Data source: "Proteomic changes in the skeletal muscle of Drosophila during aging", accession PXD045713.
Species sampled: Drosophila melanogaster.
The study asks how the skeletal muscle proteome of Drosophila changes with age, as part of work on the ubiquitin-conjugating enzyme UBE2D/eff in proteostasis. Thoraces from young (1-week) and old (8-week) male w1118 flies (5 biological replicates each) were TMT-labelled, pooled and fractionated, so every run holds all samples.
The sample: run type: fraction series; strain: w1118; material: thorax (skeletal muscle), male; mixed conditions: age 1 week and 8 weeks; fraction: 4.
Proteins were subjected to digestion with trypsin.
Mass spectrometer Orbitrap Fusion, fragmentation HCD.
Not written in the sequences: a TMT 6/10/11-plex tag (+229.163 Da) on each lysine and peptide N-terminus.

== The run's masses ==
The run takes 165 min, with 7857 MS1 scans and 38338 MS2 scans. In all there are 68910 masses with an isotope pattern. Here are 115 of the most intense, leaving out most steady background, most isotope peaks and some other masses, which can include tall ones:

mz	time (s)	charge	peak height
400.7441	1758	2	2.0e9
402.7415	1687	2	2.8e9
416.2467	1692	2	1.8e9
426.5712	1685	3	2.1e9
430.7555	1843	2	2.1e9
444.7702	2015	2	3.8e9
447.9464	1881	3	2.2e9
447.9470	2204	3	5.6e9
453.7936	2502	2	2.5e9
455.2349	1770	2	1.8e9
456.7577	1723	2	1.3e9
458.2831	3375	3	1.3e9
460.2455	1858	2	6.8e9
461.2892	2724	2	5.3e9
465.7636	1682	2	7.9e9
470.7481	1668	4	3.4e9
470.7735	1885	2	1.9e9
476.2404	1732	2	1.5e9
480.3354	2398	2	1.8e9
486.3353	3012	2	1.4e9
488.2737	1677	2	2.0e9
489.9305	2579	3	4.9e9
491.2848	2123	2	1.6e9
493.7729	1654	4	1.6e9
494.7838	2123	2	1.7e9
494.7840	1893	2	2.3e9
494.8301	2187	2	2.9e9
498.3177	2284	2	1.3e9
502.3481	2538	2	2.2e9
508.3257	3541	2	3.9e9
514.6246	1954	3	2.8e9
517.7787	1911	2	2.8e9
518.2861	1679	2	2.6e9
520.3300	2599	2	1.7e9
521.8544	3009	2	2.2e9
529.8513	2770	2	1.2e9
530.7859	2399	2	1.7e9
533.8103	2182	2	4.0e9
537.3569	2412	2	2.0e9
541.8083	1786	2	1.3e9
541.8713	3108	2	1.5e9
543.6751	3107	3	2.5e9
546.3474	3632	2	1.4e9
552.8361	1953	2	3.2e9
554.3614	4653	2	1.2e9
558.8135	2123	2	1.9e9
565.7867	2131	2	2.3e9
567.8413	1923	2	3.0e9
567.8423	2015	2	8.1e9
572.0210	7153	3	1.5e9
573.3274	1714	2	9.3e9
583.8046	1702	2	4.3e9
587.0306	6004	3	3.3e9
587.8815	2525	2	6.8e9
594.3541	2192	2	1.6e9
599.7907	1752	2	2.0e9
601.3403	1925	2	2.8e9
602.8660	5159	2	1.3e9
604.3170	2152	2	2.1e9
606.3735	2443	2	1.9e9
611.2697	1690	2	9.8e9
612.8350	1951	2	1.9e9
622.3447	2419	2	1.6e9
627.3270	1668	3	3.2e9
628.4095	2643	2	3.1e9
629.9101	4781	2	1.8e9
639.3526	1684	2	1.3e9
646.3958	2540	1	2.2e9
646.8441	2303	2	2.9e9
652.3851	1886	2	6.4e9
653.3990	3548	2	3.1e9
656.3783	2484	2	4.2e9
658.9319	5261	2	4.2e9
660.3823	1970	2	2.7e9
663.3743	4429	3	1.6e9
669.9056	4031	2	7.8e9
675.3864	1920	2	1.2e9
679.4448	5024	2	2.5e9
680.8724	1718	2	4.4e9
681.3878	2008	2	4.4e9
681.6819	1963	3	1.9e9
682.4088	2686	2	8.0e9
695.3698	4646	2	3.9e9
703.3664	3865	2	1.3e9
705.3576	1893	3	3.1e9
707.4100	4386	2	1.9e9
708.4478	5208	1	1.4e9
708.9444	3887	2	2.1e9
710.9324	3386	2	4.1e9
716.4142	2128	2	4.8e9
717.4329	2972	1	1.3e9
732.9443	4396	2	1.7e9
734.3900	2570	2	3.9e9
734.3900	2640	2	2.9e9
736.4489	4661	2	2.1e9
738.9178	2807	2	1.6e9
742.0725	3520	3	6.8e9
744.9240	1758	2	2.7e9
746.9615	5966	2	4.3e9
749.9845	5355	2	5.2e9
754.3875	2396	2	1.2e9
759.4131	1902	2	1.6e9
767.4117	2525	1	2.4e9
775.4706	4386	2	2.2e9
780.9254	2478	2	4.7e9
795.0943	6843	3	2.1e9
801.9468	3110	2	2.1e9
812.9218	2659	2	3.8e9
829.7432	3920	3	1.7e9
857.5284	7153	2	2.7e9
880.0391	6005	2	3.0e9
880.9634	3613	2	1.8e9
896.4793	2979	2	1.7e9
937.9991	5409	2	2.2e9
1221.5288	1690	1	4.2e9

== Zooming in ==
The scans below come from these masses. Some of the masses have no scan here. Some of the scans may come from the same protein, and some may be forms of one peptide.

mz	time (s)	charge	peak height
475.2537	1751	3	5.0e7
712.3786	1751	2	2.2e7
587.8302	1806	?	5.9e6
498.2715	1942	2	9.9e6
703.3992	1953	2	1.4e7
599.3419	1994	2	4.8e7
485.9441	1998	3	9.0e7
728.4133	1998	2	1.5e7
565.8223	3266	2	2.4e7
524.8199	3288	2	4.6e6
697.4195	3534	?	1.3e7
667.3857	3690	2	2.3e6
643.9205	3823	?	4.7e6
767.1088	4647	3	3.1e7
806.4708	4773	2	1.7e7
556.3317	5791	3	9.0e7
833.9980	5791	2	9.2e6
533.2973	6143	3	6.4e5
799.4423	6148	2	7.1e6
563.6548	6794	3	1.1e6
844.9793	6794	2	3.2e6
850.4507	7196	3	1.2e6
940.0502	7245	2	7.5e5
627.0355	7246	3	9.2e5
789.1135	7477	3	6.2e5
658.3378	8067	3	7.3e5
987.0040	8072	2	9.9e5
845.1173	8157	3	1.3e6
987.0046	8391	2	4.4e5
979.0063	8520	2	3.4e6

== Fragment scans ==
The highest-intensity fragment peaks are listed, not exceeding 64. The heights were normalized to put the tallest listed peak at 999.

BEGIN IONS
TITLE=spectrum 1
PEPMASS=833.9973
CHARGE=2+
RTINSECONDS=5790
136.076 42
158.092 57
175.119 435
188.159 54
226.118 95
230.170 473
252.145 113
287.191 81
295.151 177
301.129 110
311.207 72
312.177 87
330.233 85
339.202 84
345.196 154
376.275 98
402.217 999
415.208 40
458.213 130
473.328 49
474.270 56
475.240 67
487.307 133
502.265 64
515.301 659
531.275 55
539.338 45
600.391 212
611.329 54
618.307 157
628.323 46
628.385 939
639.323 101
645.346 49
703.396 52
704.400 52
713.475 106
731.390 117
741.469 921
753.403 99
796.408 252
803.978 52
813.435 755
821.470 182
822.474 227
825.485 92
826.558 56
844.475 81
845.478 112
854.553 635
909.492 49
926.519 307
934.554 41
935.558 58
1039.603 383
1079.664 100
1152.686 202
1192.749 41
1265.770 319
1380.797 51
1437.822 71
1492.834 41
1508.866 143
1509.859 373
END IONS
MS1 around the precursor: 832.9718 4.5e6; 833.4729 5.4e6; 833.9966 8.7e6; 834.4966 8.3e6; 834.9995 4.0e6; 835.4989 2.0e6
Shortlist:
1) GDLIIIPAGIYHR (99%)
Peak assignments:
| m/z | ion |
|---|---|
| 402.217 | b2 |
| 628.385 | b4 |
| 741.469 | b5 |
| 813.435 | y7 |
| 515.301 | b3 |
| 854.553 | b6 |
| 230.170 | cleaved tag |
| 175.119 | y1 |
| 1039.603 | y9 |
| 1265.770 | y11 |
| 926.519 | y8 |
| 796.408 | y7-NH3 |
| 600.391 | a4 |
| 1152.686 | y10 |
| 295.151 | y2-NH3 |
| 487.307 | a3 |
| 458.213 | y3-NH3 |
| 301.129 | int. YH |
| 713.475 | a5 |
| 639.323 | int. PAGIYH |
| 1079.664 | b9 |
| 226.118 | int. PAG |
| 825.485 | p-NH3++ |
| 312.177 | y2 |
| 339.202 | int. IPAG |
| 287.191 | b1 |
| 475.240 | y3 |
| 502.265 | int. PAGIY |
| 158.092 | y1-NH3 |
| 826.558 | a6 |
| 1380.797 | y12 |
| 645.346 | y5 |
| 909.492 | y8-NH3 |
| 628.323 | y5-NH3 |
| 136.076 | immonium Y |
| 1192.749 | b10 |

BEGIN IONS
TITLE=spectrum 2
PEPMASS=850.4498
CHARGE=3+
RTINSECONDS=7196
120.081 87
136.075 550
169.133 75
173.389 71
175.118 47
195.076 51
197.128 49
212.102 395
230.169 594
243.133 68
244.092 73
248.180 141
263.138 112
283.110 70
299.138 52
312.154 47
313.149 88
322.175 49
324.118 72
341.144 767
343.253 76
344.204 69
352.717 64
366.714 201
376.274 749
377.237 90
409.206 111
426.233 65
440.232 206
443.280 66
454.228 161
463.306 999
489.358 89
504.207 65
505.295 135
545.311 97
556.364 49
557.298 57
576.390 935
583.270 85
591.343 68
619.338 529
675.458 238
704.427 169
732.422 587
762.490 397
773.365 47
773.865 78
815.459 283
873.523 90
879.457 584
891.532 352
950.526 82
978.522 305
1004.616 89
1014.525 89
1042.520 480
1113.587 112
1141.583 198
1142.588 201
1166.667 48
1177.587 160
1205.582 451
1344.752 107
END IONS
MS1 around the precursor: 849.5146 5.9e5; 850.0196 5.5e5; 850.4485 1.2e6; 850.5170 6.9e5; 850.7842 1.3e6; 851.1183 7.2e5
Shortlist:
1) FQNIM(ox)YYPNEIESVISK (99%)
Peak assignments:
| m/z | ion |
|---|---|
| 463.306 | y2 |
| 576.390 | y3 |
| 341.144 | int. PNE |
| 376.274 | y1 |
| 230.169 | cleaved tag |
| 732.422 | b4 |
| 879.457 | b5 |
| 136.075 | immonium Y |
| 619.338 | b3 |
| 1042.520 | b6 |
| 1205.582 | b7 |
| 762.490 | y5 |
| 212.102 | int. PN |
| 891.532 | y6 |
| 978.522 | b6-CH4SO |
| 815.459 | b5-CH4SO |
| 675.458 | y4 |
| 1142.588 | b7-CH4SO isotope |
| 1141.583 | b7-CH4SO |
| 704.427 | a4 |
| 454.228 | int. PNEI |
| 1177.587 | a7 |
| 505.295 | b2 |
| 1344.752 | y10 |
| 377.237 | b1 |
| 873.523 | y6-H2O |
| 1004.616 | y7 |
| 1014.525 | a6 |
| 120.081 | immonium F |
| 583.270 | int. PNEIE |
| 244.092 | int. NE |
| 243.133 | int. EI |
| 591.343 | a3 |
| 504.207 | int. YPNE |

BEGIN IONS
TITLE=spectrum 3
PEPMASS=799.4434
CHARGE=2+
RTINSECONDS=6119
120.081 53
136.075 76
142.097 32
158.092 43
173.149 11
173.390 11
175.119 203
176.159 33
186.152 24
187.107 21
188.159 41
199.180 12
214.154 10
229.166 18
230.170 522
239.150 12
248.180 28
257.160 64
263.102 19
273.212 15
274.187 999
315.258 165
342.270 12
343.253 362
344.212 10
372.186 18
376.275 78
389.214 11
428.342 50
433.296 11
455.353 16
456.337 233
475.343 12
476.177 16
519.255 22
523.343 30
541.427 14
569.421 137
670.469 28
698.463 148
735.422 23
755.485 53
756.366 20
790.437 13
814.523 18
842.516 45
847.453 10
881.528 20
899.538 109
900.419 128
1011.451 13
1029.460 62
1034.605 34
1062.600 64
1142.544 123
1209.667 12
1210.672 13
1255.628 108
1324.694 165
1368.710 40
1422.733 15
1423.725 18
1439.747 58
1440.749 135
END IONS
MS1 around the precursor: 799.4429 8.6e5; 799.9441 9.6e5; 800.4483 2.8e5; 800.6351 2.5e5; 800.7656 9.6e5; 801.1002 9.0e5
Shortlist:
1) LILEGSGYFDVR (99%)
Peak assignments:
| m/z | ion |
|---|---|
| 274.187 | y2 |
| 230.170 | cleaved tag |
| 343.253 | b1 |
| 456.337 | b2 |
| 175.119 | y1 |
| 1324.694 | b10 |
| 315.258 | a1 |
| 698.463 | b4 |
| 569.421 | b3 |
| 900.419 | y8 |
| 1142.544 | y10 |
| 899.538 | b7 |
| 1255.628 | y11 |
| 136.075 | immonium Y |
| 1062.600 | b8 |
| 257.160 | y2-NH3 |
| 1029.460 | y9 |
| 120.081 | immonium F |
| 755.485 | b5 |
| 428.342 | a2 |
| 842.516 | b6 |
| 158.092 | y1-NH3 |
| 1034.605 | a8 |
| 670.469 | a4 |
| 519.255 | y4-NH3 |
| 881.528 | b7-H2O |
| 756.366 | y6 |
| 263.102 | int. FD |
| 814.523 | a6 |
| 372.186 | y3-NH3 |
| 541.427 | a3 |
| 790.437 | p-H2O++ |
| 1210.672 | b9 isotope |
| 1011.451 | y9-H2O |
| 1209.667 | b9 |
| 389.214 | y3 |

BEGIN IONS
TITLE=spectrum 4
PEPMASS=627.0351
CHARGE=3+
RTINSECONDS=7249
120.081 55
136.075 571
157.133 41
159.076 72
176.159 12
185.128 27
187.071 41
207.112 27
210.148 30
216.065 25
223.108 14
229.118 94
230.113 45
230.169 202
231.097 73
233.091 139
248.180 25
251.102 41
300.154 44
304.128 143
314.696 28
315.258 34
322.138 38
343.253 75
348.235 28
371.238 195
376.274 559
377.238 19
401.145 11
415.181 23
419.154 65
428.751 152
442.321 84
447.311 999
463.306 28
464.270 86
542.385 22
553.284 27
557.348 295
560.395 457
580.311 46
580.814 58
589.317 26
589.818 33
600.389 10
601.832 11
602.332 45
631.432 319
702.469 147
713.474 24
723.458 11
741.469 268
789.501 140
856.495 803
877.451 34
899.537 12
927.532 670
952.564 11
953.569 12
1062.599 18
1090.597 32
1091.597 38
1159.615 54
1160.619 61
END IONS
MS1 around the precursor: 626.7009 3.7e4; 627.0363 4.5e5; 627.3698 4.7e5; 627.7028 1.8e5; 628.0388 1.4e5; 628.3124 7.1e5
Shortlist:
1) LVDAIDAYSAALAK (99%)
Peak assignments:
| m/z | ion |
|---|---|
| 447.311 | y2 |
| 856.495 | b6 |
| 927.532 | b7 |
| 136.075 | immonium Y |
| 376.274 | y1 |
| 560.395 | y3 |
| 631.432 | y4 |
| 557.348 | b3 |
| 741.469 | b5 |
| 230.169 | cleaved tag |
| 702.469 | y5 |
| 304.128 | int. AYS-H2O |
| 789.501 | y6 |
| 233.091 | int. YS-H2O |
| 229.118 | int. ID |
| 442.321 | b2 |
| 343.253 | b1 |
| 159.076 | int. SA |
| 1160.619 | b9-H2O isotope |
| 1159.615 | b9-H2O |
| 230.113 | int. SAA |
| 300.154 | int. DAI |
| 187.071 | int. DA |
| 157.133 | int. AI-CO |
| 251.102 | int. YS |
| 322.138 | int. AYS |
| 1091.597 | b8 isotope |
| 315.258 | a1 |
| 1090.597 | b8 |
| 185.128 | int. AI |
| 713.474 | a5 |
| 415.181 | int. DAID |
| 542.385 | y3-H2O |
| 1062.599 | a8 |
| 223.108 | int. YS-CO |
| 899.537 | a7 |
| 953.569 | y7 isotope |
| 952.564 | y7 |
| 723.458 | b5-H2O |

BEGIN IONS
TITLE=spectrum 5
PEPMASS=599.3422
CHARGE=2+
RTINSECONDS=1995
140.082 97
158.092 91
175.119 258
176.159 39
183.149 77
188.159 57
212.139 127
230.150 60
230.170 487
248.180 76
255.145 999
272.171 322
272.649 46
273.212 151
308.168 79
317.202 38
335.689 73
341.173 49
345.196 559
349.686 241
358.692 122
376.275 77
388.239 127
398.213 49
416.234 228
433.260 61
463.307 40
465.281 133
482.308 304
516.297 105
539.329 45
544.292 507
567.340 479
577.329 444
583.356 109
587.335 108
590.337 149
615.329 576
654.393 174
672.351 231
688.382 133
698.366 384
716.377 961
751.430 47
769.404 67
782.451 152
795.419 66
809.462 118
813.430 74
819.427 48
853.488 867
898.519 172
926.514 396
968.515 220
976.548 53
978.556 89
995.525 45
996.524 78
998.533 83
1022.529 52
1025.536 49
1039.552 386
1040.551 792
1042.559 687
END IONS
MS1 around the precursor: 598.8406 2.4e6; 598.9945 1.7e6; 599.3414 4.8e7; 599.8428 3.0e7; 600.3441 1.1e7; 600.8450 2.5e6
Shortlist:
1) DAQATPLPR (99%)
Peak assignments:
| m/z | ion |
|---|---|
| 255.145 | y2-NH3 |
| 716.377 | b5 |
| 853.488 | y8 |
| 615.329 | b4 |
| 345.196 | b1 |
| 544.292 | b3 |
| 230.170 | cleaved tag |
| 926.514 | b7 |
| 698.366 | b5-H2O |
| 272.171 | y2 |
| 482.308 | y4 |
| 175.119 | y1 |
| 416.234 | b2 |
| 654.393 | y6 |
| 898.519 | a7 |
| 782.451 | y7 |
| 590.337 | p-H2O++ |
| 465.281 | y4-NH3 |
| 688.382 | a5 |
| 388.239 | a2 |
| 583.356 | y5 |
| 587.335 | a4 |
| 516.297 | a3 |
| 158.092 | y1-NH3 |
| 813.430 | b6 |
| 795.419 | b6-H2O |
| 317.202 | a1 |

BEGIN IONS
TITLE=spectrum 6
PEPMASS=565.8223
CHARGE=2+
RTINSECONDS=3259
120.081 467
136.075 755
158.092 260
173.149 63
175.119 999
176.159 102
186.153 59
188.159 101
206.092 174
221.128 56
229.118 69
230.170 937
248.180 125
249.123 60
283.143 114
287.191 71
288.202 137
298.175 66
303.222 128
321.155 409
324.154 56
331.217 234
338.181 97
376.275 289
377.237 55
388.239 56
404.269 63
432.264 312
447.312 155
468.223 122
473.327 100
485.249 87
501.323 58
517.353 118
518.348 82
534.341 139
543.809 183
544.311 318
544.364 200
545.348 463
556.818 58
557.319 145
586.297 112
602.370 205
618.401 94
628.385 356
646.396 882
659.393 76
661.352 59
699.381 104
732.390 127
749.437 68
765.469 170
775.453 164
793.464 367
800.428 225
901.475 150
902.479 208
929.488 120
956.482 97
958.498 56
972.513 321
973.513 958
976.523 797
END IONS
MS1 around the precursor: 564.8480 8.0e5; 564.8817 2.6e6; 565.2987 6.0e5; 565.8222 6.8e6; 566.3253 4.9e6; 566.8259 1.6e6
Shortlist:
1) TTLTFYR (99%)
Peak assignments:
| m/z | ion |
|---|---|
| 175.119 | y1 |
| 230.170 | cleaved tag |
| 646.396 | b4 |
| 136.075 | immonium Y |
| 120.081 | immonium F |
| 545.348 | b3 |
| 321.155 | y2-NH3 |
| 793.464 | b5 |
| 628.385 | b4-H2O |
| 432.264 | b2 |
| 158.092 | y1-NH3 |
| 331.217 | b1 |
| 800.428 | y6 |
| 765.469 | a5 |
| 775.453 | b5-H2O |
| 303.222 | a1 |
| 468.223 | y3-NH3 |
| 517.353 | a3 |
| 586.297 | y4 |
| 699.381 | y5 |
| 338.181 | y2 |
| 618.401 | a4 |
| 485.249 | y3 |
| 404.269 | a2 |
| 249.123 | int. TF |
| 556.818 | p-H2O++ |
| 221.128 | int. TF-CO |

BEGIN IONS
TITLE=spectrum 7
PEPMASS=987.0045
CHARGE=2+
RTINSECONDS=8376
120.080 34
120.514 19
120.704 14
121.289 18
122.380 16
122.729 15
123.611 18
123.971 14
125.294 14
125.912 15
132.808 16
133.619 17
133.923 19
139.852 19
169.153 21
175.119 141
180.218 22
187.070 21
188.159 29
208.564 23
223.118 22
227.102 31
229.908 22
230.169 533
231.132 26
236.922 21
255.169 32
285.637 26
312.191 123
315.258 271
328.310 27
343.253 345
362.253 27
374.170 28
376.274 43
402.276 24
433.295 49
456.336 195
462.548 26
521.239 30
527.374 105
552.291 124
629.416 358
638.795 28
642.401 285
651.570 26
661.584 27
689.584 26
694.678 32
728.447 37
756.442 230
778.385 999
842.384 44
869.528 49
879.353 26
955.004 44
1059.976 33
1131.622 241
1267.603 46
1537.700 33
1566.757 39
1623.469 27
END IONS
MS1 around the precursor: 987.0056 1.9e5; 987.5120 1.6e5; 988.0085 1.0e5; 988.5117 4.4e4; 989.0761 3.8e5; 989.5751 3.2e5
Shortlist:
1) IIADNIFDPEFFM(ox)R (99%)
Peak assignments:
| m/z | ion |
|---|---|
| 778.385 | y6-CH4SO |
| 230.169 | cleaved tag |
| 343.253 | b1 |
| 642.401 | b4 |
| 315.258 | a1 |
| 1131.622 | b8 |
| 756.442 | b5 |
| 456.336 | b2 |
| 175.119 | y1 |
| 552.291 | y4-CH4SO |
| 527.374 | b3 |
| 869.528 | b6 |
| 1267.603 | y10-CH4SO |
| 955.004 | p-CH4SO++ |
| 842.384 | y6 |
| 1566.757 | y13-CH4SO |
| 728.447 | a5 |
| 120.080 | immonium F |
| 521.239 | int. PEFF |
| 374.170 | int. PEF |

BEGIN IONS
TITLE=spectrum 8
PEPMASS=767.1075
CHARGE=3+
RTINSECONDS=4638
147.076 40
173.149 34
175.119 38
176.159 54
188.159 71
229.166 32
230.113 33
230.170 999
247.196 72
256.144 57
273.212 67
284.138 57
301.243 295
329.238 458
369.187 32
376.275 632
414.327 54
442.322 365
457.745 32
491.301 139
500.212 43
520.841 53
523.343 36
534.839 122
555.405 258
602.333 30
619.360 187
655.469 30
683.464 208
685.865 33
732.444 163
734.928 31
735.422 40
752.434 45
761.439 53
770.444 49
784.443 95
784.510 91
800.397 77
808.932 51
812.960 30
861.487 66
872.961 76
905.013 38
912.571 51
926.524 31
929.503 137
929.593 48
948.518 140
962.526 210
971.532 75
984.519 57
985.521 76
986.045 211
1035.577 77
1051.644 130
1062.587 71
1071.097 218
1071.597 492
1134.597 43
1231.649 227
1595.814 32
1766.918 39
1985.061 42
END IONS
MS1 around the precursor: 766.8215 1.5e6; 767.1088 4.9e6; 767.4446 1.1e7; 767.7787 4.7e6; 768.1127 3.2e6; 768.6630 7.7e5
Shortlist:
1) VIIQTQRPWSEIQDK (99%)
Peak assignments:
| m/z | ion |
|---|---|
| 230.170 | cleaved tag |
| 376.275 | y1 |
| 329.238 | b1 |
| 442.322 | b2 |
| 301.243 | a1 |
| 555.405 | b3 |
| 1231.649 | y8 |
| 986.045 | y14++ |
| 962.526 | b14++ |
| 683.464 | b4 |
| 619.360 | y3 |
| 732.444 | y4 |
| 948.518 | y6 |
| 491.301 | y2 |
| 929.503 | y13++ |
| 1051.644 | b7-NH3 |
| 534.839 | b7++ |
| 784.443 | b11++ |
| 784.510 | b5 |
| 872.961 | y12++ |
| 861.487 | y5 |
| 256.144 | int. PW-CO |
| 284.138 | int. PW |
| 414.327 | a2 |
| 761.439 | p-NH3+++ |
| 808.932 | y11++ |
| 912.571 | b6 |
| 500.212 | int. PWSE |
| 1134.597 | y7 |
| 905.013 | b13++ |
| 230.113 | int. QT |
| 685.865 | y9-NH3++ |
| 655.469 | a4 |
| 602.333 | y3-NH3 |

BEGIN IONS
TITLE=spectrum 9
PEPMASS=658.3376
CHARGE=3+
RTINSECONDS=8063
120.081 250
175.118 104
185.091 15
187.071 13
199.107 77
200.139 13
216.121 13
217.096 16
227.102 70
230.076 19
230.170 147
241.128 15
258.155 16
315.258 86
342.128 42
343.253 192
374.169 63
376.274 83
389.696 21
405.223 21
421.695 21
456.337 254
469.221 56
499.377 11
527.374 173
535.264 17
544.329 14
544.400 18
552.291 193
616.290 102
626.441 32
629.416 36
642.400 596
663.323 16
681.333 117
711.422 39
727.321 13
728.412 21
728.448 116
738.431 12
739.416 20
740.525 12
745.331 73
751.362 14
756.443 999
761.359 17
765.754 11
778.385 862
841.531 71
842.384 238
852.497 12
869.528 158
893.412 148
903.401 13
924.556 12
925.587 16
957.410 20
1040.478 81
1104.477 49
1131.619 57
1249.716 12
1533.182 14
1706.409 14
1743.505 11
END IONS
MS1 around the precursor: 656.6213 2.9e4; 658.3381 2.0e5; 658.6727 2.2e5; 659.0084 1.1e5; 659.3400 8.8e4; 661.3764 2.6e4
Same neutral mass as scan 7, in a different charge state, but 5 min earlier. Recurring here: scan 7's b2, b3, b4, b5, b6, b8, y1 and y6.
Shortlist:
1) IIADNIFDPEFFM(ox)R (99%)
Peak assignments:
| m/z | ion |
|---|---|
| 756.443 | b5 |
| 778.385 | y6-CH4SO |
| 642.400 | b4 |
| 456.337 | b2 |
| 120.081 | immonium F |
| 842.384 | y6 |
| 552.291 | y4-CH4SO |
| 343.253 | b1 |
| 527.374 | b3 |
| 869.528 | b6 |
| 893.412 | y7-CH4SO |
| 230.170 | cleaved tag |
| 681.333 | y5-CH4SO |
| 728.448 | a5 |
| 175.118 | y1 |
| 616.290 | y4 |
| 315.258 | a1 |
| 1040.478 | y8-CH4SO |
| 199.107 | int. PE-CO |
| 745.331 | y5 |
| 841.531 | a6 |
| 227.102 | int. PE |
| 374.169 | int. PEF |
| 1131.619 | b8 |
| 469.221 | y3 |
| 1104.477 | y8 |
| 342.128 | int. DPE |
| 421.695 | y6++ |
| 405.223 | y3-CH4SO |
| 389.696 | y6-CH4SO++ |
| 739.416 | b5-NH3 |
| 957.410 | y7 |
| 230.076 | int. DN |
| 258.155 | y2-CH4SO |
| 187.071 | int. AD |
| 727.321 | y5-H2O |
| 738.431 | b5-H2O |
| 852.497 | b6-NH3 |
| 499.377 | a3 |

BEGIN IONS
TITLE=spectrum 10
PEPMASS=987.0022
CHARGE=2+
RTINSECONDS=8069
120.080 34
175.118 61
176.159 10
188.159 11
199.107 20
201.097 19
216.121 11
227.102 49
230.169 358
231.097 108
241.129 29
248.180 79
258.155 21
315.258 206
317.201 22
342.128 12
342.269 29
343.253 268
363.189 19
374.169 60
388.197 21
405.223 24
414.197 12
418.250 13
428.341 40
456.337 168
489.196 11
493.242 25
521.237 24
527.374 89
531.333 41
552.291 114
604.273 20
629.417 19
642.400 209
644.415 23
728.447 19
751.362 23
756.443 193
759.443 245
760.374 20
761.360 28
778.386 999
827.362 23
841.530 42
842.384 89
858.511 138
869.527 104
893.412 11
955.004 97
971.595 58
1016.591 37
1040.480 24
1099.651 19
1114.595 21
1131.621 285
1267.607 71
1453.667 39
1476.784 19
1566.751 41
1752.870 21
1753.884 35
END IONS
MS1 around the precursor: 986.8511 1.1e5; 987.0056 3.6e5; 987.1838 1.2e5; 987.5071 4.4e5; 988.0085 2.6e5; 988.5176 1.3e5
Same neutral mass as scan 9, in a different charge state and at about the same time. Recurring here: scan 9's b2, b3, b4, b5, b6, b8, y1 and y6.
Shortlist:
1) IIADNIFDPEFFM(ox)R (99%)
Peak assignments:
| m/z | ion |
|---|---|
| 778.386 | y6-CH4SO |
| 230.169 | cleaved tag |
| 1131.621 | b8 |
| 343.253 | b1 |
| 642.400 | b4 |
| 315.258 | a1 |
| 756.443 | b5 |
| 456.337 | b2 |
| 552.291 | y4-CH4SO |
| 869.527 | b6 |
| 955.004 | p-CH4SO++ |
| 842.384 | y6 |
| 527.374 | b3 |
| 1267.607 | y10-CH4SO |
| 175.118 | y1 |
| 374.169 | int. PEF |
| 841.530 | a6 |
| 1566.751 | y13-CH4SO |
| 428.341 | a2 |
| 1453.667 | y12-CH4SO |
| 1016.591 | b7 |
| 120.080 | immonium F |
| 521.237 | int. PEFF |
| 1040.480 | y8-CH4SO |
| 405.223 | y3-CH4SO |
| 258.155 | y2-CH4SO |
| 1114.595 | b8-NH3 |
| 728.447 | a5 |
| 342.128 | int. DPE |
| 414.197 | int. IADN |
| 489.196 | int. FDPE |
| 893.412 | y7-CH4SO |

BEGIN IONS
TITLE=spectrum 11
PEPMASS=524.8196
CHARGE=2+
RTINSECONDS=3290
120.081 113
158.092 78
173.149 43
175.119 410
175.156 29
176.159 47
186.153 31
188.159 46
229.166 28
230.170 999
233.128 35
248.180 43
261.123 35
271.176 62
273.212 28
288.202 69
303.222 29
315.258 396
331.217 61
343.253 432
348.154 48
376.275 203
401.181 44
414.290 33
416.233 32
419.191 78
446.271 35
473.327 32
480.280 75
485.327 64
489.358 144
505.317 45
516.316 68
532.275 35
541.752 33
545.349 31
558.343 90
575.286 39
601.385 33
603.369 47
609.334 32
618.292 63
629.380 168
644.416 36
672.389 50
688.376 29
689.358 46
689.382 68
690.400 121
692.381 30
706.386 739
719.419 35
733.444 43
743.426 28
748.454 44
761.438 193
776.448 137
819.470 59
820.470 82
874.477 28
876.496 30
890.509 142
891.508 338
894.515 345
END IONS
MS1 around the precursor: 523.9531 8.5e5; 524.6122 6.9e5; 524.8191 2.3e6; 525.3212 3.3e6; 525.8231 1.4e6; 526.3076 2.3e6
Shortlist:
1) IPYSAIR (99%)
Peak assignments:
| m/z | ion |
|---|---|
| 230.170 | cleaved tag |
| 706.386 | y6 |
| 343.253 | b1 |
| 175.119 | y1 |
| 315.258 | a1 |
| 761.438 | b5 |
| 690.400 | b4 |
| 419.191 | int. PYSA |
| 158.092 | y1-NH3 |
| 288.202 | y2 |
| 271.176 | y2-NH3 |
| 672.389 | b4-H2O |
| 348.154 | int. PYS |
| 603.369 | b3 |
| 689.358 | y6-NH3 |
| 733.444 | a5 |
| 532.275 | int. PYSAI |
| 446.271 | y4 |
| 609.334 | y5 |
| 688.376 | y6-H2O |
| 743.426 | b5-H2O |

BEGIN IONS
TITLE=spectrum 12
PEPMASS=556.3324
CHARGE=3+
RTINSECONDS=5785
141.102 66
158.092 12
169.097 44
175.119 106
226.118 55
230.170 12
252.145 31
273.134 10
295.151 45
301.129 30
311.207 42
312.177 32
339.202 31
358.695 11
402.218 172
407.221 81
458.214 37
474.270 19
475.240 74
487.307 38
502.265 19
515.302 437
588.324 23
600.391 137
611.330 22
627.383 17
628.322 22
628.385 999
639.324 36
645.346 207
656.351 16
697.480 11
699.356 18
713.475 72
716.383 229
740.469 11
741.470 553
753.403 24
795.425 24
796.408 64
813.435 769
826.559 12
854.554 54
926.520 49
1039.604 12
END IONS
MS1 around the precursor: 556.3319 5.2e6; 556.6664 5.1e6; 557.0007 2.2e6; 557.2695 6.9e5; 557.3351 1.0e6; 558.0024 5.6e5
The same neutral mass as scan 1, in a different charge state and at about the same time. Shared peaks include scan 1's b6, y1, y2, y3, y5, y7, y8 and y9.
Shortlist:
1) GDLIIIPAGIYHR (99%)
Peak assignments:
| m/z | ion |
|---|---|
| 628.385 | b4 |
| 813.435 | y7 |
| 741.470 | b5 |
| 515.302 | b3 |
| 716.383 | y6 |
| 645.346 | y5 |
| 402.218 | b2 |
| 600.391 | a4 |
| 175.119 | y1 |
| 407.221 | y7++ |
| 475.240 | y3 |
| 713.475 | a5 |
| 141.102 | int. PA-CO |
| 796.408 | y7-NH3 |
| 226.118 | int. PAG |
| 854.554 | b6 |
| 926.520 | y8 |
| 295.151 | y2-NH3 |
| 169.097 | int. PA |
| 487.307 | a3 |
| 458.214 | y3-NH3 |
| 639.324 | int. PAGIYH |
| 312.177 | y2 |
| 339.202 | int. IPAG |
| 301.129 | int. YH |
| 588.324 | y4 |
| 628.322 | y5-NH3 |
| 502.265 | int. PAGIY |
| 699.356 | y6-NH3 |
| 1039.604 | y9 |
| 230.170 | cleaved tag |
| 158.092 | y1-NH3 |
| 826.559 | a6 |
| 358.695 | y6++ |
| 273.134 | int. YH-CO |

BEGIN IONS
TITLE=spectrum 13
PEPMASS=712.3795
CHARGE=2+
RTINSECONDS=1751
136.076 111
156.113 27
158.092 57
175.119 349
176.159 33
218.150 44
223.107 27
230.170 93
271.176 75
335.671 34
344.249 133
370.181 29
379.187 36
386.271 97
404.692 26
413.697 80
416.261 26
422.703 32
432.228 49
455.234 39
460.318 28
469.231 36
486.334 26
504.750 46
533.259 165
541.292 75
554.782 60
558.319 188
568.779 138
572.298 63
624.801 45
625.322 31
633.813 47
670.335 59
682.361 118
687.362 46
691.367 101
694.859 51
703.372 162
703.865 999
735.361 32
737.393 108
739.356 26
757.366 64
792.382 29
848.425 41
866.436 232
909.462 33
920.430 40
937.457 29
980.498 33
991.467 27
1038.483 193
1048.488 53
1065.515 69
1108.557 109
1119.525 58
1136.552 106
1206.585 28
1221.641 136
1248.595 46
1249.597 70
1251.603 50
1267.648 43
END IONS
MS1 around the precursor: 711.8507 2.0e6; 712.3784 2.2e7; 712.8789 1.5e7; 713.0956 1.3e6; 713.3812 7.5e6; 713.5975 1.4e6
Shortlist:
1) RGDESYAGALR (99%)
Peak assignments:
| m/z | ion |
|---|---|
| 703.865 | p-NH3++ |
| 175.119 | y1 |
| 866.436 | y8 |
| 1038.483 | y10 |
| 558.319 | b3 |
| 533.259 | b8++ |
| 703.372 | p-H2O++ |
| 568.779 | b9++ |
| 136.076 | immonium Y |
| 1108.557 | a9 |
| 737.393 | y7 |
| 1136.552 | b9 |
| 386.271 | b1 |
| 230.170 | cleaved tag |
| 271.176 | y2-NH3 |
| 541.292 | b3-NH3 |
| 1065.515 | b8 |
| 757.366 | b5-NH3 |
| 670.335 | b4-NH3 |
| 1119.525 | b9-NH3 |
| 158.092 | y1-NH3 |
| 1048.488 | b8-NH3 |
| 687.362 | b4 |
| 504.750 | b7++ |
| 848.425 | y8-H2O |
| 920.430 | b6-NH3 |
| 469.231 | b6++ |
| 379.187 | b5-NH3++ |
| 909.462 | a6 |
| 625.322 | b10++ |
| 937.457 | b6 |
| 991.467 | b7-NH3 |
| 416.261 | y4 |

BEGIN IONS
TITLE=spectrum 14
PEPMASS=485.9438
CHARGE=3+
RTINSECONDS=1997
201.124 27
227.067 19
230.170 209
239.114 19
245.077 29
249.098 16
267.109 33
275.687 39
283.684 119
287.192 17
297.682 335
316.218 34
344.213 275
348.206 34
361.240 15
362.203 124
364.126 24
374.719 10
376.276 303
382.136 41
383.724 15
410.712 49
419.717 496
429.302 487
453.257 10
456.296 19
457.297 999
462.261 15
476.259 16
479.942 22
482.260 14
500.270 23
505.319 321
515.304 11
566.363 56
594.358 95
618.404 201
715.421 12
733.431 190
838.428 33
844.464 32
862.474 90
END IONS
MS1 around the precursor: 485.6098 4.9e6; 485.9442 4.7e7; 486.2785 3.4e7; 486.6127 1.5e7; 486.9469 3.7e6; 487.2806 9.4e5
Shortlist:
1) GGIHEDLEK (99%)
Peak assignments:
| m/z | ion |
|---|---|
| 457.297 | b3 |
| 419.717 | b6++ |
| 429.302 | a3 |
| 297.682 | b4++ |
| 505.319 | y2 |
| 376.276 | y1 |
| 344.213 | b2 |
| 230.170 | cleaved tag |
| 618.404 | y3 |
| 733.431 | y4 |
| 362.203 | b5++ |
| 594.358 | b4 |
| 862.474 | y5 |
| 566.363 | a4 |
| 410.712 | b6-H2O++ |
| 382.136 | int. HED |
| 316.218 | a2 |
| 267.109 | int. HE |
| 838.428 | b6 |
| 844.464 | y5-H2O |
| 245.077 | int. ED |
| 364.126 | int. HED-H2O |
| 500.270 | y6++ |
| 479.942 | p-H2O+++ |
| 239.114 | int. HE-CO |
| 227.067 | int. ED-H2O |
| 287.192 | b1 |
| 249.098 | int. HE-H2O |
| 476.259 | b7++ |
| 715.421 | y4-H2O |

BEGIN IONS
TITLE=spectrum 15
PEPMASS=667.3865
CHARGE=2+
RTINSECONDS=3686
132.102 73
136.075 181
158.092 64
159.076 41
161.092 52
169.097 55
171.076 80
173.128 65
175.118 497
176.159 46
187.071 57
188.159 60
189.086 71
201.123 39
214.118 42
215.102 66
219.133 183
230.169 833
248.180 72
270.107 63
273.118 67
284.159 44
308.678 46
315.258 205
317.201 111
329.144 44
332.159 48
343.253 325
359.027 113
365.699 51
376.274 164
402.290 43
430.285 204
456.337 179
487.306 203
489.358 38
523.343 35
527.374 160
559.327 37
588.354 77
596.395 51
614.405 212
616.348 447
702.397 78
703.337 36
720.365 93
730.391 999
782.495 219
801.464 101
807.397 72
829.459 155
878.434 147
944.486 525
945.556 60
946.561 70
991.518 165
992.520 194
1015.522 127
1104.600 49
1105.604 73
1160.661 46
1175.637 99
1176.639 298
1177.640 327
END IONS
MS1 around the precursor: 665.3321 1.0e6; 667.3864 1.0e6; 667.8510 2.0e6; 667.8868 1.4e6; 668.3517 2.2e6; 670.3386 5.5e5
Shortlist:
1) LLASPAYVDR (99%)
Peak assignments:
| m/z | ion |
|---|---|
| 230.169 | cleaved tag |
| 175.118 | y1 |
| 343.253 | b1 |
| 782.495 | b6 |
| 614.405 | b4 |
| 315.258 | a1 |
| 992.520 | y9 isotope |
| 136.075 | immonium Y |
| 456.337 | b2 |
| 991.518 | y9 |
| 527.374 | b3 |
| 878.434 | y8 |
| 720.365 | y6 |
| 807.397 | y7 |
| 946.561 | b7 isotope |
| 273.118 | y2-NH3 |
| 158.092 | y1-NH3 |
| 945.556 | b7 |
| 596.395 | b4-H2O |
| 332.159 | int. PAY |
| 703.337 | y6-NH3 |

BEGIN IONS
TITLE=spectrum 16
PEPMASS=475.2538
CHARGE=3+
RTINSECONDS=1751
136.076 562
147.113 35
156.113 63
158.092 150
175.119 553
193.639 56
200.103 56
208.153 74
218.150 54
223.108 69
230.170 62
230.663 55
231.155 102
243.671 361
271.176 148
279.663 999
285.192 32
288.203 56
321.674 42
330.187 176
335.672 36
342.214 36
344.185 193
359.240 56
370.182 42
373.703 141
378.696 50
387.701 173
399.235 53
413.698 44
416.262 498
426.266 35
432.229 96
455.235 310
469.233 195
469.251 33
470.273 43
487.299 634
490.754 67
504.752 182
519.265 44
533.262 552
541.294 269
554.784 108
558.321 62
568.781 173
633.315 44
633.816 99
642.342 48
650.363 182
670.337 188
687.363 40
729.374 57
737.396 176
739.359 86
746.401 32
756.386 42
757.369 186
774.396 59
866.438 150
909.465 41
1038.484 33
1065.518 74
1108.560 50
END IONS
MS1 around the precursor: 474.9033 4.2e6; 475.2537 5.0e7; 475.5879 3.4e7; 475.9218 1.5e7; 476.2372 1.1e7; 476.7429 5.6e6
The same neutral mass as scan 13, at another charge and at about the same time. The peaks in common include scan 13's b8, b8++, b9++, y1, y4, y7, y8 and y10.
Shortlist:
1) RGDESYAGALR (99%)
Peak assignments:
| m/z | ion |
|---|---|
| 279.663 | b3++ |
| 487.299 | y5 |
| 136.076 | immonium Y |
| 175.119 | y1 |
| 533.262 | b8++ |
| 416.262 | y4 |
| 541.294 | b3-NH3 |
| 469.233 | b6++ |
| 344.185 | b4++ |
| 670.337 | b4-NH3 |
| 757.369 | b5-NH3 |
| 650.363 | y6 |
| 504.752 | b7++ |
| 737.396 | y7 |
| 387.701 | b5++ |
| 568.781 | b9++ |
| 866.438 | y8 |
| 158.092 | y1-NH3 |
| 271.176 | y2-NH3 |
| 1065.518 | b8 |
| 230.170 | cleaved tag |
| 558.321 | b3 |
| 774.396 | b5 |
| 359.240 | y3 |
| 193.639 | b1++ |
| 288.203 | y2 |
| 200.103 | int. AGA |
| 399.235 | y4-NH3 |
| 378.696 | b5-H2O++ |
| 470.273 | y5-NH3 |
| 756.386 | b5-H2O |
| 687.363 | b4 |
| 342.214 | y3-NH3 |
| 335.672 | b4-NH3++ |
| 426.266 | b2-NH3 |
| 469.251 | p-H2O+++ |
| 1038.484 | y10 |
| 746.401 | a5 |

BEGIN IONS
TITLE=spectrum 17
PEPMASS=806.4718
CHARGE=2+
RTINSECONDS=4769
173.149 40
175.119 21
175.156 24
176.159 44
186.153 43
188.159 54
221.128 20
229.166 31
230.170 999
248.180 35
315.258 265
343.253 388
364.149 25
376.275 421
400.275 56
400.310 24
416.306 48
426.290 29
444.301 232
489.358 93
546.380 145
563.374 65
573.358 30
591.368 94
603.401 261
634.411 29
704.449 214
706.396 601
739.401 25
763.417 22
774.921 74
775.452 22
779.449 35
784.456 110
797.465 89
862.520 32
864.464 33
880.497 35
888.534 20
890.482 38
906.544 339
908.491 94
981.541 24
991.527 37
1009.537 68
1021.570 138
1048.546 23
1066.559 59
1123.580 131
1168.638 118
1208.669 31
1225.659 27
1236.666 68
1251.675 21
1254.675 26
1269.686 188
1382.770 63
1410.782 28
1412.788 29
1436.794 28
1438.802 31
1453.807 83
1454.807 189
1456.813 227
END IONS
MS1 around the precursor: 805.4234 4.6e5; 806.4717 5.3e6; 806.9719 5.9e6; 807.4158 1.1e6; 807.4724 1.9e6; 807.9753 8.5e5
Shortlist:
1) LTFDTTTGGLK (99%)
Peak assignments:
| m/z | ion |
|---|---|
| 230.170 | cleaved tag |
| 706.396 | b4 |
| 376.275 | y1 |
| 343.253 | b1 |
| 906.544 | y7 |
| 315.258 | a1 |
| 603.401 | y4 |
| 444.301 | b2 |
| 704.449 | y5 |
| 1269.686 | y10 |
| 546.380 | y3 |
| 1021.570 | y8 |
| 1123.580 | b9 |
| 1168.638 | y9 |
| 591.368 | b3 |
| 908.491 | b6 |
| 489.358 | y2 |
| 797.465 | p-H2O++ |
| 1236.666 | b10 |
| 1009.537 | b7 |
| 563.374 | a3 |
| 1066.559 | b8 |
| 416.306 | a2 |
| 890.482 | b6-H2O |
| 991.527 | b7-H2O |
| 880.497 | a6 |
| 1208.669 | a10 |
| 573.358 | b3-H2O |
| 426.290 | b2-H2O |
| 364.149 | int. TFD |
| 981.541 | a7 |
| 1048.546 | b8-H2O |
| 1251.675 | y10-H2O |
| 888.534 | y7-H2O |

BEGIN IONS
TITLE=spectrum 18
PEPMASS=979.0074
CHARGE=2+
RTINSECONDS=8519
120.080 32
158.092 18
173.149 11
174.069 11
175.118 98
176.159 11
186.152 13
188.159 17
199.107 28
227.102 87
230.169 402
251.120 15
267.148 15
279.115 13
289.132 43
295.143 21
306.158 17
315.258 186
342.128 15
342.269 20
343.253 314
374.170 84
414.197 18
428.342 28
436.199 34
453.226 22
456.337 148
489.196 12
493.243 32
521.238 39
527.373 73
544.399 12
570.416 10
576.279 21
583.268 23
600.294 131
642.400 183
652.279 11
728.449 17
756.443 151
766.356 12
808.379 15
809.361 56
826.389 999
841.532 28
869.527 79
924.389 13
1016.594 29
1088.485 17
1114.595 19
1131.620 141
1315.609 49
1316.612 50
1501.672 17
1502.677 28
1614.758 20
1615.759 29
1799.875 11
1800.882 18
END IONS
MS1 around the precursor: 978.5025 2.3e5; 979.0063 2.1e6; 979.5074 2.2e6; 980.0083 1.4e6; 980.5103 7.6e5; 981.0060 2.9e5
Against scan 10, this peptide measures about 15.99 Da lighter. Recurring here: scan 10's b2, b3, b4, b5, b6, b7, b8 and y1. Moved by the same mass: that scan's y6 to 826.389.
Shortlist:
1) IIADNIFDPEFFMR (99%)
Peak assignments:
| m/z | ion |
|---|---|
| 826.389 | y6 |
| 230.169 | cleaved tag |
| 343.253 | b1 |
| 315.258 | a1 |
| 642.400 | b4 |
| 756.443 | b5 |
| 456.337 | b2 |
| 1131.620 | b8 |
| 600.294 | y4 |
| 175.118 | y1 |
| 227.102 | int. PE |
| 374.170 | int. PEF |
| 869.527 | b6 |
| 527.373 | b3 |
| 809.361 | y6-NH3 |
| 1316.612 | y10 isotope |
| 1315.609 | y10 |
| 289.132 | y2-NH3 |
| 521.238 | int. PEFF |
| 436.199 | y3-NH3 |
| 120.080 | immonium F |
| 1016.594 | b7 |
| 1615.759 | y13 isotope |
| 841.532 | a6 |
| 428.342 | a2 |
| 199.107 | int. PE-CO |
| 1502.677 | y12 isotope |
| 583.268 | y4-NH3 |
| 453.226 | y3 |
| 295.143 | int. FF |
| 1614.758 | y13 |
| 1114.595 | b8-NH3 |
| 158.092 | y1-NH3 |
| 414.197 | int. IADN |
| 728.449 | a5 |
| 1501.672 | y12 |
| 1088.485 | y8 |
| 306.158 | y2 |
| 342.128 | int. DPE |
| 808.379 | y6-H2O |
| 251.120 | int. FM-CO |
| 267.148 | int. FF-CO |
| 279.115 | int. FM |
| 924.389 | y7-NH3 |
| 489.196 | int. FDPE |
| 652.279 | int. PEFFM |

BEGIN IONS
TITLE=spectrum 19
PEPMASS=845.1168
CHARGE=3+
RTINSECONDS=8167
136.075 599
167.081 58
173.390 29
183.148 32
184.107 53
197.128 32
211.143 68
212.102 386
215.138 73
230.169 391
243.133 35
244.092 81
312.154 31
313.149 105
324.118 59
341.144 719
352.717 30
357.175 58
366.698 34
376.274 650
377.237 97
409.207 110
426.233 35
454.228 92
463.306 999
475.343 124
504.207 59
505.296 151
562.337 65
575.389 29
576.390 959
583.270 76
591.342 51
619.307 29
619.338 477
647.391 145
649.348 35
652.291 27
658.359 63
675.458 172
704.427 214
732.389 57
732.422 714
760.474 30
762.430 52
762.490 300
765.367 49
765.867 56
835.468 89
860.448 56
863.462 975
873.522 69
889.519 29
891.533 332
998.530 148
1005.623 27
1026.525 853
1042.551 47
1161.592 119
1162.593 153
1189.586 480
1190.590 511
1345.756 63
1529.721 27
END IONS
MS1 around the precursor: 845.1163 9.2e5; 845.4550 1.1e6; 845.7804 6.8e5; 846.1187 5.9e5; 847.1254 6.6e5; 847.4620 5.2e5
Relative to scan 2, the neutral mass is about 16.00 Da lighter. The peaks in common include that scan's b3, b4, y1, y2, y3, y4, y5 and y6. Shifted by that mass: that scan's b5 to 863.462, b6 to 1026.525, b7 to 1189.586.
Shortlist:
1) FQNIMYYPNEIESVISK (99%)
Peak assignments:
| m/z | ion |
|---|---|
| 463.306 | y2 |
| 863.462 | b5 |
| 576.390 | y3 |
| 1026.525 | b6 |
| 341.144 | int. PNE |
| 732.422 | b4 |
| 376.274 | y1 |
| 136.075 | immonium Y |
| 1190.590 | b7 isotope |
| 1189.586 | b7 |
| 619.338 | b3 |
| 230.169 | cleaved tag |
| 212.102 | int. PN |
| 891.533 | y6 |
| 762.490 | y5 |
| 704.427 | a4 |
| 675.458 | y4 |
| 1162.593 | a7 isotope |
| 505.296 | b2 |
| 998.530 | a6 |
| 1161.592 | a7 |
| 377.237 | b1 |
| 454.228 | int. PNEI |
| 835.468 | a5 |
| 244.092 | int. NE |
| 583.270 | int. PNEIE |
| 215.138 | int. EI-CO |
| 873.522 | y6-H2O |
| 504.207 | int. YPNE |
| 357.175 | int. NEI |
| 184.107 | int. PN-CO |
| 591.342 | a3 |
| 243.133 | int. EI |
| 1529.721 | b10 |

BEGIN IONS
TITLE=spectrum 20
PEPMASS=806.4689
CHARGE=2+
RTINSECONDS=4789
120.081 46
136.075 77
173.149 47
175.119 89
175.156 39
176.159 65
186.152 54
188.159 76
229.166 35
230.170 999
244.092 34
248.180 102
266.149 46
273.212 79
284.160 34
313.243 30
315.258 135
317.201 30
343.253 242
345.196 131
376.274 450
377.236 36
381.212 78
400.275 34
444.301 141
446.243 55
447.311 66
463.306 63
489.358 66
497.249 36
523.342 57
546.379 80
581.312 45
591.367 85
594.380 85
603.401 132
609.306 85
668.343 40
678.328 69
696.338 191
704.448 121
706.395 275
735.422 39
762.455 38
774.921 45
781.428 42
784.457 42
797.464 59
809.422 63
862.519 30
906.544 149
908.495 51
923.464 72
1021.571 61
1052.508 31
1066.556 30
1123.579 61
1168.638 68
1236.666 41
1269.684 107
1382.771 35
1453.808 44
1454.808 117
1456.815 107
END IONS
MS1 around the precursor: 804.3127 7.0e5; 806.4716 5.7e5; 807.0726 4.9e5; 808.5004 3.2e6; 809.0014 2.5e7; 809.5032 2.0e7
Same precursor as scan 17 and at about the same time. Shared peaks include scan 17's y2, y3, y4, y5, y7, y8, y9 and y10.
Shortlist:
1) LTFDTTTGGLK (99%)
Peak assignments:
| m/z | ion |
|---|---|
| 230.170 | cleaved tag |
| 376.274 | y1 |
| 706.395 | b4 |
| 343.253 | b1 |
| 906.544 | y7 |
| 444.301 | b2 |
| 315.258 | a1 |
| 603.401 | y4 |
| 704.448 | y5 |
| 1269.684 | y10 |
| 591.367 | b3 |
| 546.379 | y3 |
| 1168.638 | y9 |
| 489.358 | y2 |
| 1123.579 | b9 |
| 1021.571 | y8 |
| 797.464 | p-H2O++ |
| 908.495 | b6 |
| 120.081 | immonium F |
| 1236.666 | b10 |
| 1066.556 | b8 |

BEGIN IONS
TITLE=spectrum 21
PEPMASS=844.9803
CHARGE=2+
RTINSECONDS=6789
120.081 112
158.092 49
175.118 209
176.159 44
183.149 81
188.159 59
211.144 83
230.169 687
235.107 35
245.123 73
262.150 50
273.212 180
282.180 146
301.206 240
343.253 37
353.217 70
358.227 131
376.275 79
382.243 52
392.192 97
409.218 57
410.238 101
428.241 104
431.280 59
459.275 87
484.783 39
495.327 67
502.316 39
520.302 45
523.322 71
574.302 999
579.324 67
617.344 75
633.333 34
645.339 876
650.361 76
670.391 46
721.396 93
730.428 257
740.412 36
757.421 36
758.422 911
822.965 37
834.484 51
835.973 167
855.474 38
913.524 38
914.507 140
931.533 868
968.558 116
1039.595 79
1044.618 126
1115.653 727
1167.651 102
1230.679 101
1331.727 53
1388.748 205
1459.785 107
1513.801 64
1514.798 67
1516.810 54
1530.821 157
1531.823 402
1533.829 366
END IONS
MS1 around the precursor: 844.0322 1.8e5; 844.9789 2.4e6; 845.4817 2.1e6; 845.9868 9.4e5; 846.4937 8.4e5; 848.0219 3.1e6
Shortlist:
1) AGTDAIPLAAGLFSR (99%)
Peak assignments:
| m/z | ion |
|---|---|
| 574.302 | b4 |
| 758.422 | b6 |
| 645.339 | b5 |
| 931.533 | y9 |
| 1115.653 | y11 |
| 230.169 | cleaved tag |
| 730.428 | a6 |
| 301.206 | b1 |
| 175.118 | y1 |
| 1388.748 | y14 |
| 273.212 | a1 |
| 835.973 | p-H2O++ |
| 282.180 | int. AIP |
| 914.507 | y9-NH3 |
| 358.227 | b2 |
| 1044.618 | y10 |
| 968.558 | b8 |
| 120.081 | immonium F |
| 1167.651 | b11 |
| 1230.679 | y12 |
| 410.238 | int. PLAAG |
| 392.192 | y3-NH3 |
| 721.396 | y7 |
| 459.275 | b3 |
| 211.144 | int. IP |
| 183.149 | int. IP-CO |
| 1039.595 | b9 |
| 650.361 | y6 |
| 617.344 | a5 |
| 245.123 | y2-NH3 |
| 523.322 | int. PLAAGL |
| 353.217 | int. PLAA |
| 579.324 | y5 |
| 431.280 | a3 |
| 409.218 | y3 |
| 1331.727 | y13 |
| 834.484 | y8 |
| 262.150 | y2 |
| 158.092 | y1-NH3 |
| 913.524 | y9-H2O |
| 855.474 | b7 |
| 740.412 | b6-H2O |
| 235.107 | int. FS |
| 633.333 | y6-NH3 |

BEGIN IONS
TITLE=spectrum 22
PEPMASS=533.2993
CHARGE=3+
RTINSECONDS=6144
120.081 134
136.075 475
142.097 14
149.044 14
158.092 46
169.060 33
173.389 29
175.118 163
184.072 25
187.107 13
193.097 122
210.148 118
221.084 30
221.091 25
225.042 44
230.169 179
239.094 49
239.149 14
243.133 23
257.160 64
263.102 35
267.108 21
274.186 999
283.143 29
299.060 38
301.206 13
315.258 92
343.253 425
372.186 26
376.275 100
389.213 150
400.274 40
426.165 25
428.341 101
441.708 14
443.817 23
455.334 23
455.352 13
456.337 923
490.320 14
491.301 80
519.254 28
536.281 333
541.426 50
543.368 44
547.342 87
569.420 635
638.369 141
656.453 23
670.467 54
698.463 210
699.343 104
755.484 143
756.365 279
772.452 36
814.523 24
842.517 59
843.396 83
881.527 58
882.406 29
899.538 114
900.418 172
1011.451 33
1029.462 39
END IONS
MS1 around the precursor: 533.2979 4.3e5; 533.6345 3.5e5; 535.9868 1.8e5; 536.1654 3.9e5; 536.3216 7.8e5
Same neutral mass as scan 3, at another charge and at about the same time. Shared peaks include that scan's b6, b7, y1, y2, y3, y6, y8 and y9.
Shortlist:
1) LILEGSGYFDVR (99%)
Peak assignments:
| m/z | ion |
|---|---|
| 274.186 | y2 |
| 456.337 | b2 |
| 569.420 | b3 |
| 136.075 | immonium Y |
| 343.253 | b1 |
| 536.281 | y4 |
| 756.365 | y6 |
| 698.463 | b4 |
| 230.169 | cleaved tag |
| 900.418 | y8 |
| 175.118 | y1 |
| 389.213 | y3 |
| 755.484 | b5 |
| 120.081 | immonium F |
| 193.097 | int. GY-CO |
| 899.538 | b7 |
| 699.343 | y5 |
| 428.341 | a2 |
| 315.258 | a1 |
| 843.396 | y7 |
| 257.160 | y2-NH3 |
| 842.517 | b6 |
| 881.527 | b7-H2O |
| 670.467 | a4 |
| 541.426 | a3 |
| 158.092 | y1-NH3 |
| 1029.462 | y9 |
| 263.102 | int. FD |
| 1011.451 | y9-H2O |
| 882.406 | y8-H2O |
| 519.254 | y4-NH3 |
| 372.186 | y3-NH3 |
| 221.091 | int. GY |
| 426.165 | int. YFD |
| 814.523 | a6 |
| 243.133 | int. LE |
| 441.708 | y8-H2O++ |

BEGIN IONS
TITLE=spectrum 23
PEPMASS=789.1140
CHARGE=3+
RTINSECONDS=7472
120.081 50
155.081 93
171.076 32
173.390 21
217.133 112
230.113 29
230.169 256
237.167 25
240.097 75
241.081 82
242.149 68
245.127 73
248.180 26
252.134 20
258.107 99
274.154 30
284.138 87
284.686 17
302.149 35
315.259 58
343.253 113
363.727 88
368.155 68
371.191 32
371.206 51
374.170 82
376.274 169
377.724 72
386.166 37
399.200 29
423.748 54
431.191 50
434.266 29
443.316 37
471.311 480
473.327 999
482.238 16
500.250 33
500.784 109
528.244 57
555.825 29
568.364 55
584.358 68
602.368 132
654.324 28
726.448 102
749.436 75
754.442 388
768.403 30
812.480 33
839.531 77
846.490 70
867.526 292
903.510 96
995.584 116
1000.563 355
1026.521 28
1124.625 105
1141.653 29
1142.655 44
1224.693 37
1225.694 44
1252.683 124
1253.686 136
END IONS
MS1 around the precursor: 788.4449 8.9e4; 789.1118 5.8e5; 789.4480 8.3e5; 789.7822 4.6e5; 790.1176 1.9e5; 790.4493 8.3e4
Shortlist:
1) LQPWIQEQIPGPFEPK (99%)
Peak assignments:
| m/z | ion |
|---|---|
| 473.327 | y2 |
| 471.311 | b2 |
| 754.442 | b4 |
| 1000.563 | y7 |
| 867.526 | b5 |
| 230.169 | cleaved tag |
| 376.274 | y1 |
| 1253.686 | b8 isotope |
| 602.368 | y3 |
| 1252.683 | b8 |
| 995.584 | b6 |
| 343.253 | b1 |
| 217.133 | int. PF-CO |
| 500.784 | y7++ |
| 1124.625 | b7 |
| 726.448 | a4 |
| 258.107 | int. QE |
| 903.510 | y6 |
| 155.081 | int. PG |
| 284.138 | int. PW |
| 374.170 | int. PFE |
| 839.531 | a5 |
| 749.436 | y4 |
| 240.097 | int. QE-H2O |
| 245.127 | int. PF |
| 846.490 | y5 |
| 584.358 | y3-H2O |
| 242.149 | int. IQ |
| 368.155 | int. QEQ-H2O |
| 315.259 | a1 |
| 528.244 | int. PGPFE |
| 568.364 | b3 |
| 423.748 | y5++ |
| 120.081 | immonium F |
| 431.191 | int. GPFE |
| 1225.694 | a8 isotope |
| 386.166 | int. QEQ |
| 443.316 | a2 |
| 1224.693 | a8 |
| 302.149 | int. GPF |
| 371.191 | int. IQE |
| 399.200 | int. PGPF |
| 230.113 | int. QE-CO |
| 654.324 | int. PWIQE |
| 237.167 | y2++ |
| 252.134 | int. PGP |

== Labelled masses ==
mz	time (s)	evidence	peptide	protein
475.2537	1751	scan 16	RGDESYAGALR	CCS-RA
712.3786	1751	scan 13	RGDESYAGALR	CCS-RA
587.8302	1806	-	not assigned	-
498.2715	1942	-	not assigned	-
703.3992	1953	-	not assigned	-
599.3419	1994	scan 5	DAQATPLPR	par-1
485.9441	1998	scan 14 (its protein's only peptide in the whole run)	GGIHEDLEK	Sdc (rests on one peptide)
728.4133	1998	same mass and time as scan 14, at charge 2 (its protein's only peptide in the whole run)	GGIHEDLEK	Sdc (rests on one peptide)
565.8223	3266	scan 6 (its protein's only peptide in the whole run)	TTLTFYR	Tmem208 (rests on one peptide)
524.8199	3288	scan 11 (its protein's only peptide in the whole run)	IPYSAIR	eIF5B (rests on one peptide)
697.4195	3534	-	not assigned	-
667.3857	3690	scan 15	LLASPAYVDR	AT17348p (Q29QC9)
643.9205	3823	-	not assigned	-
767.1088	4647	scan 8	VIIQTQRPWSEIQDK	CCS-RA
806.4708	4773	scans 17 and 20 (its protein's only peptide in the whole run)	LTFDTTTGGLK	Alpha-mannosidase (Q29QV3) (rests on one peptide)
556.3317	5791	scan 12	GDLIIIPAGIYHR	Adi1
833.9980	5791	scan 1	GDLIIIPAGIYHR	Adi1
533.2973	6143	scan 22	LILEGSGYFDVR	Adi1
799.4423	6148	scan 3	LILEGSGYFDVR	Adi1
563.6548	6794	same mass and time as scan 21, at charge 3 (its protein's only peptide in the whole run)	AGTDAIPLAAGLFSR	INPP5E (rests on one peptide)
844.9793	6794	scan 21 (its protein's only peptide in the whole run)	AGTDAIPLAAGLFSR	INPP5E (rests on one peptide)
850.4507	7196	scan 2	FQNIM(ox)YYPNEIESVISK	Acsx3
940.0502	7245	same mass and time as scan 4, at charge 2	LVDAIDAYSAALAK	AT17348p (Q29QC9)
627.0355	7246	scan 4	LVDAIDAYSAALAK	AT17348p (Q29QC9)
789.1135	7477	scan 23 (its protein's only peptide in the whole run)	LQPWIQEQIPGPFEPK	RE10196p (Q8SXL1) (rests on one peptide)
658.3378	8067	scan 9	IIADNIFDPEFFM(ox)R	Acsx3
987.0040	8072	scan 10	IIADNIFDPEFFM(ox)R	Acsx3
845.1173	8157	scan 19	FQNIMYYPNEIESVISK	Acsx3
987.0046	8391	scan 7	IIADNIFDPEFFM(ox)R	Acsx3
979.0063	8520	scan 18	IIADNIFDPEFFMR	Acsx3

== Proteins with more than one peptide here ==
- Scans 1, 3, 12 and 22: 2 peptides of Acireductone dioxygenase (Adi1, Q6AWN0). These scans cover residues 98-109 and 123-135 of its 186 residues.
- Scans 2, 7, 9, 10, 18 and 19: 2 peptides of Acyl-CoA synthetase X3 (Acsx3, Q9VDU1). These scans cover residues 253-266 and 434-450 of its 538 residues.
- Scans 4 and 15: 2 peptides of AT17348p (Q29QC9). These scans cover residues 47-56 and 358-371 of its 628 residues.
- Scans 8, 13 and 16: 2 peptides of Extracellular superoxide dismutase [Cu-Zn] (CCS-RA, C6TP82). These scans cover residues 26-36 and 54-68 of its 276 residues.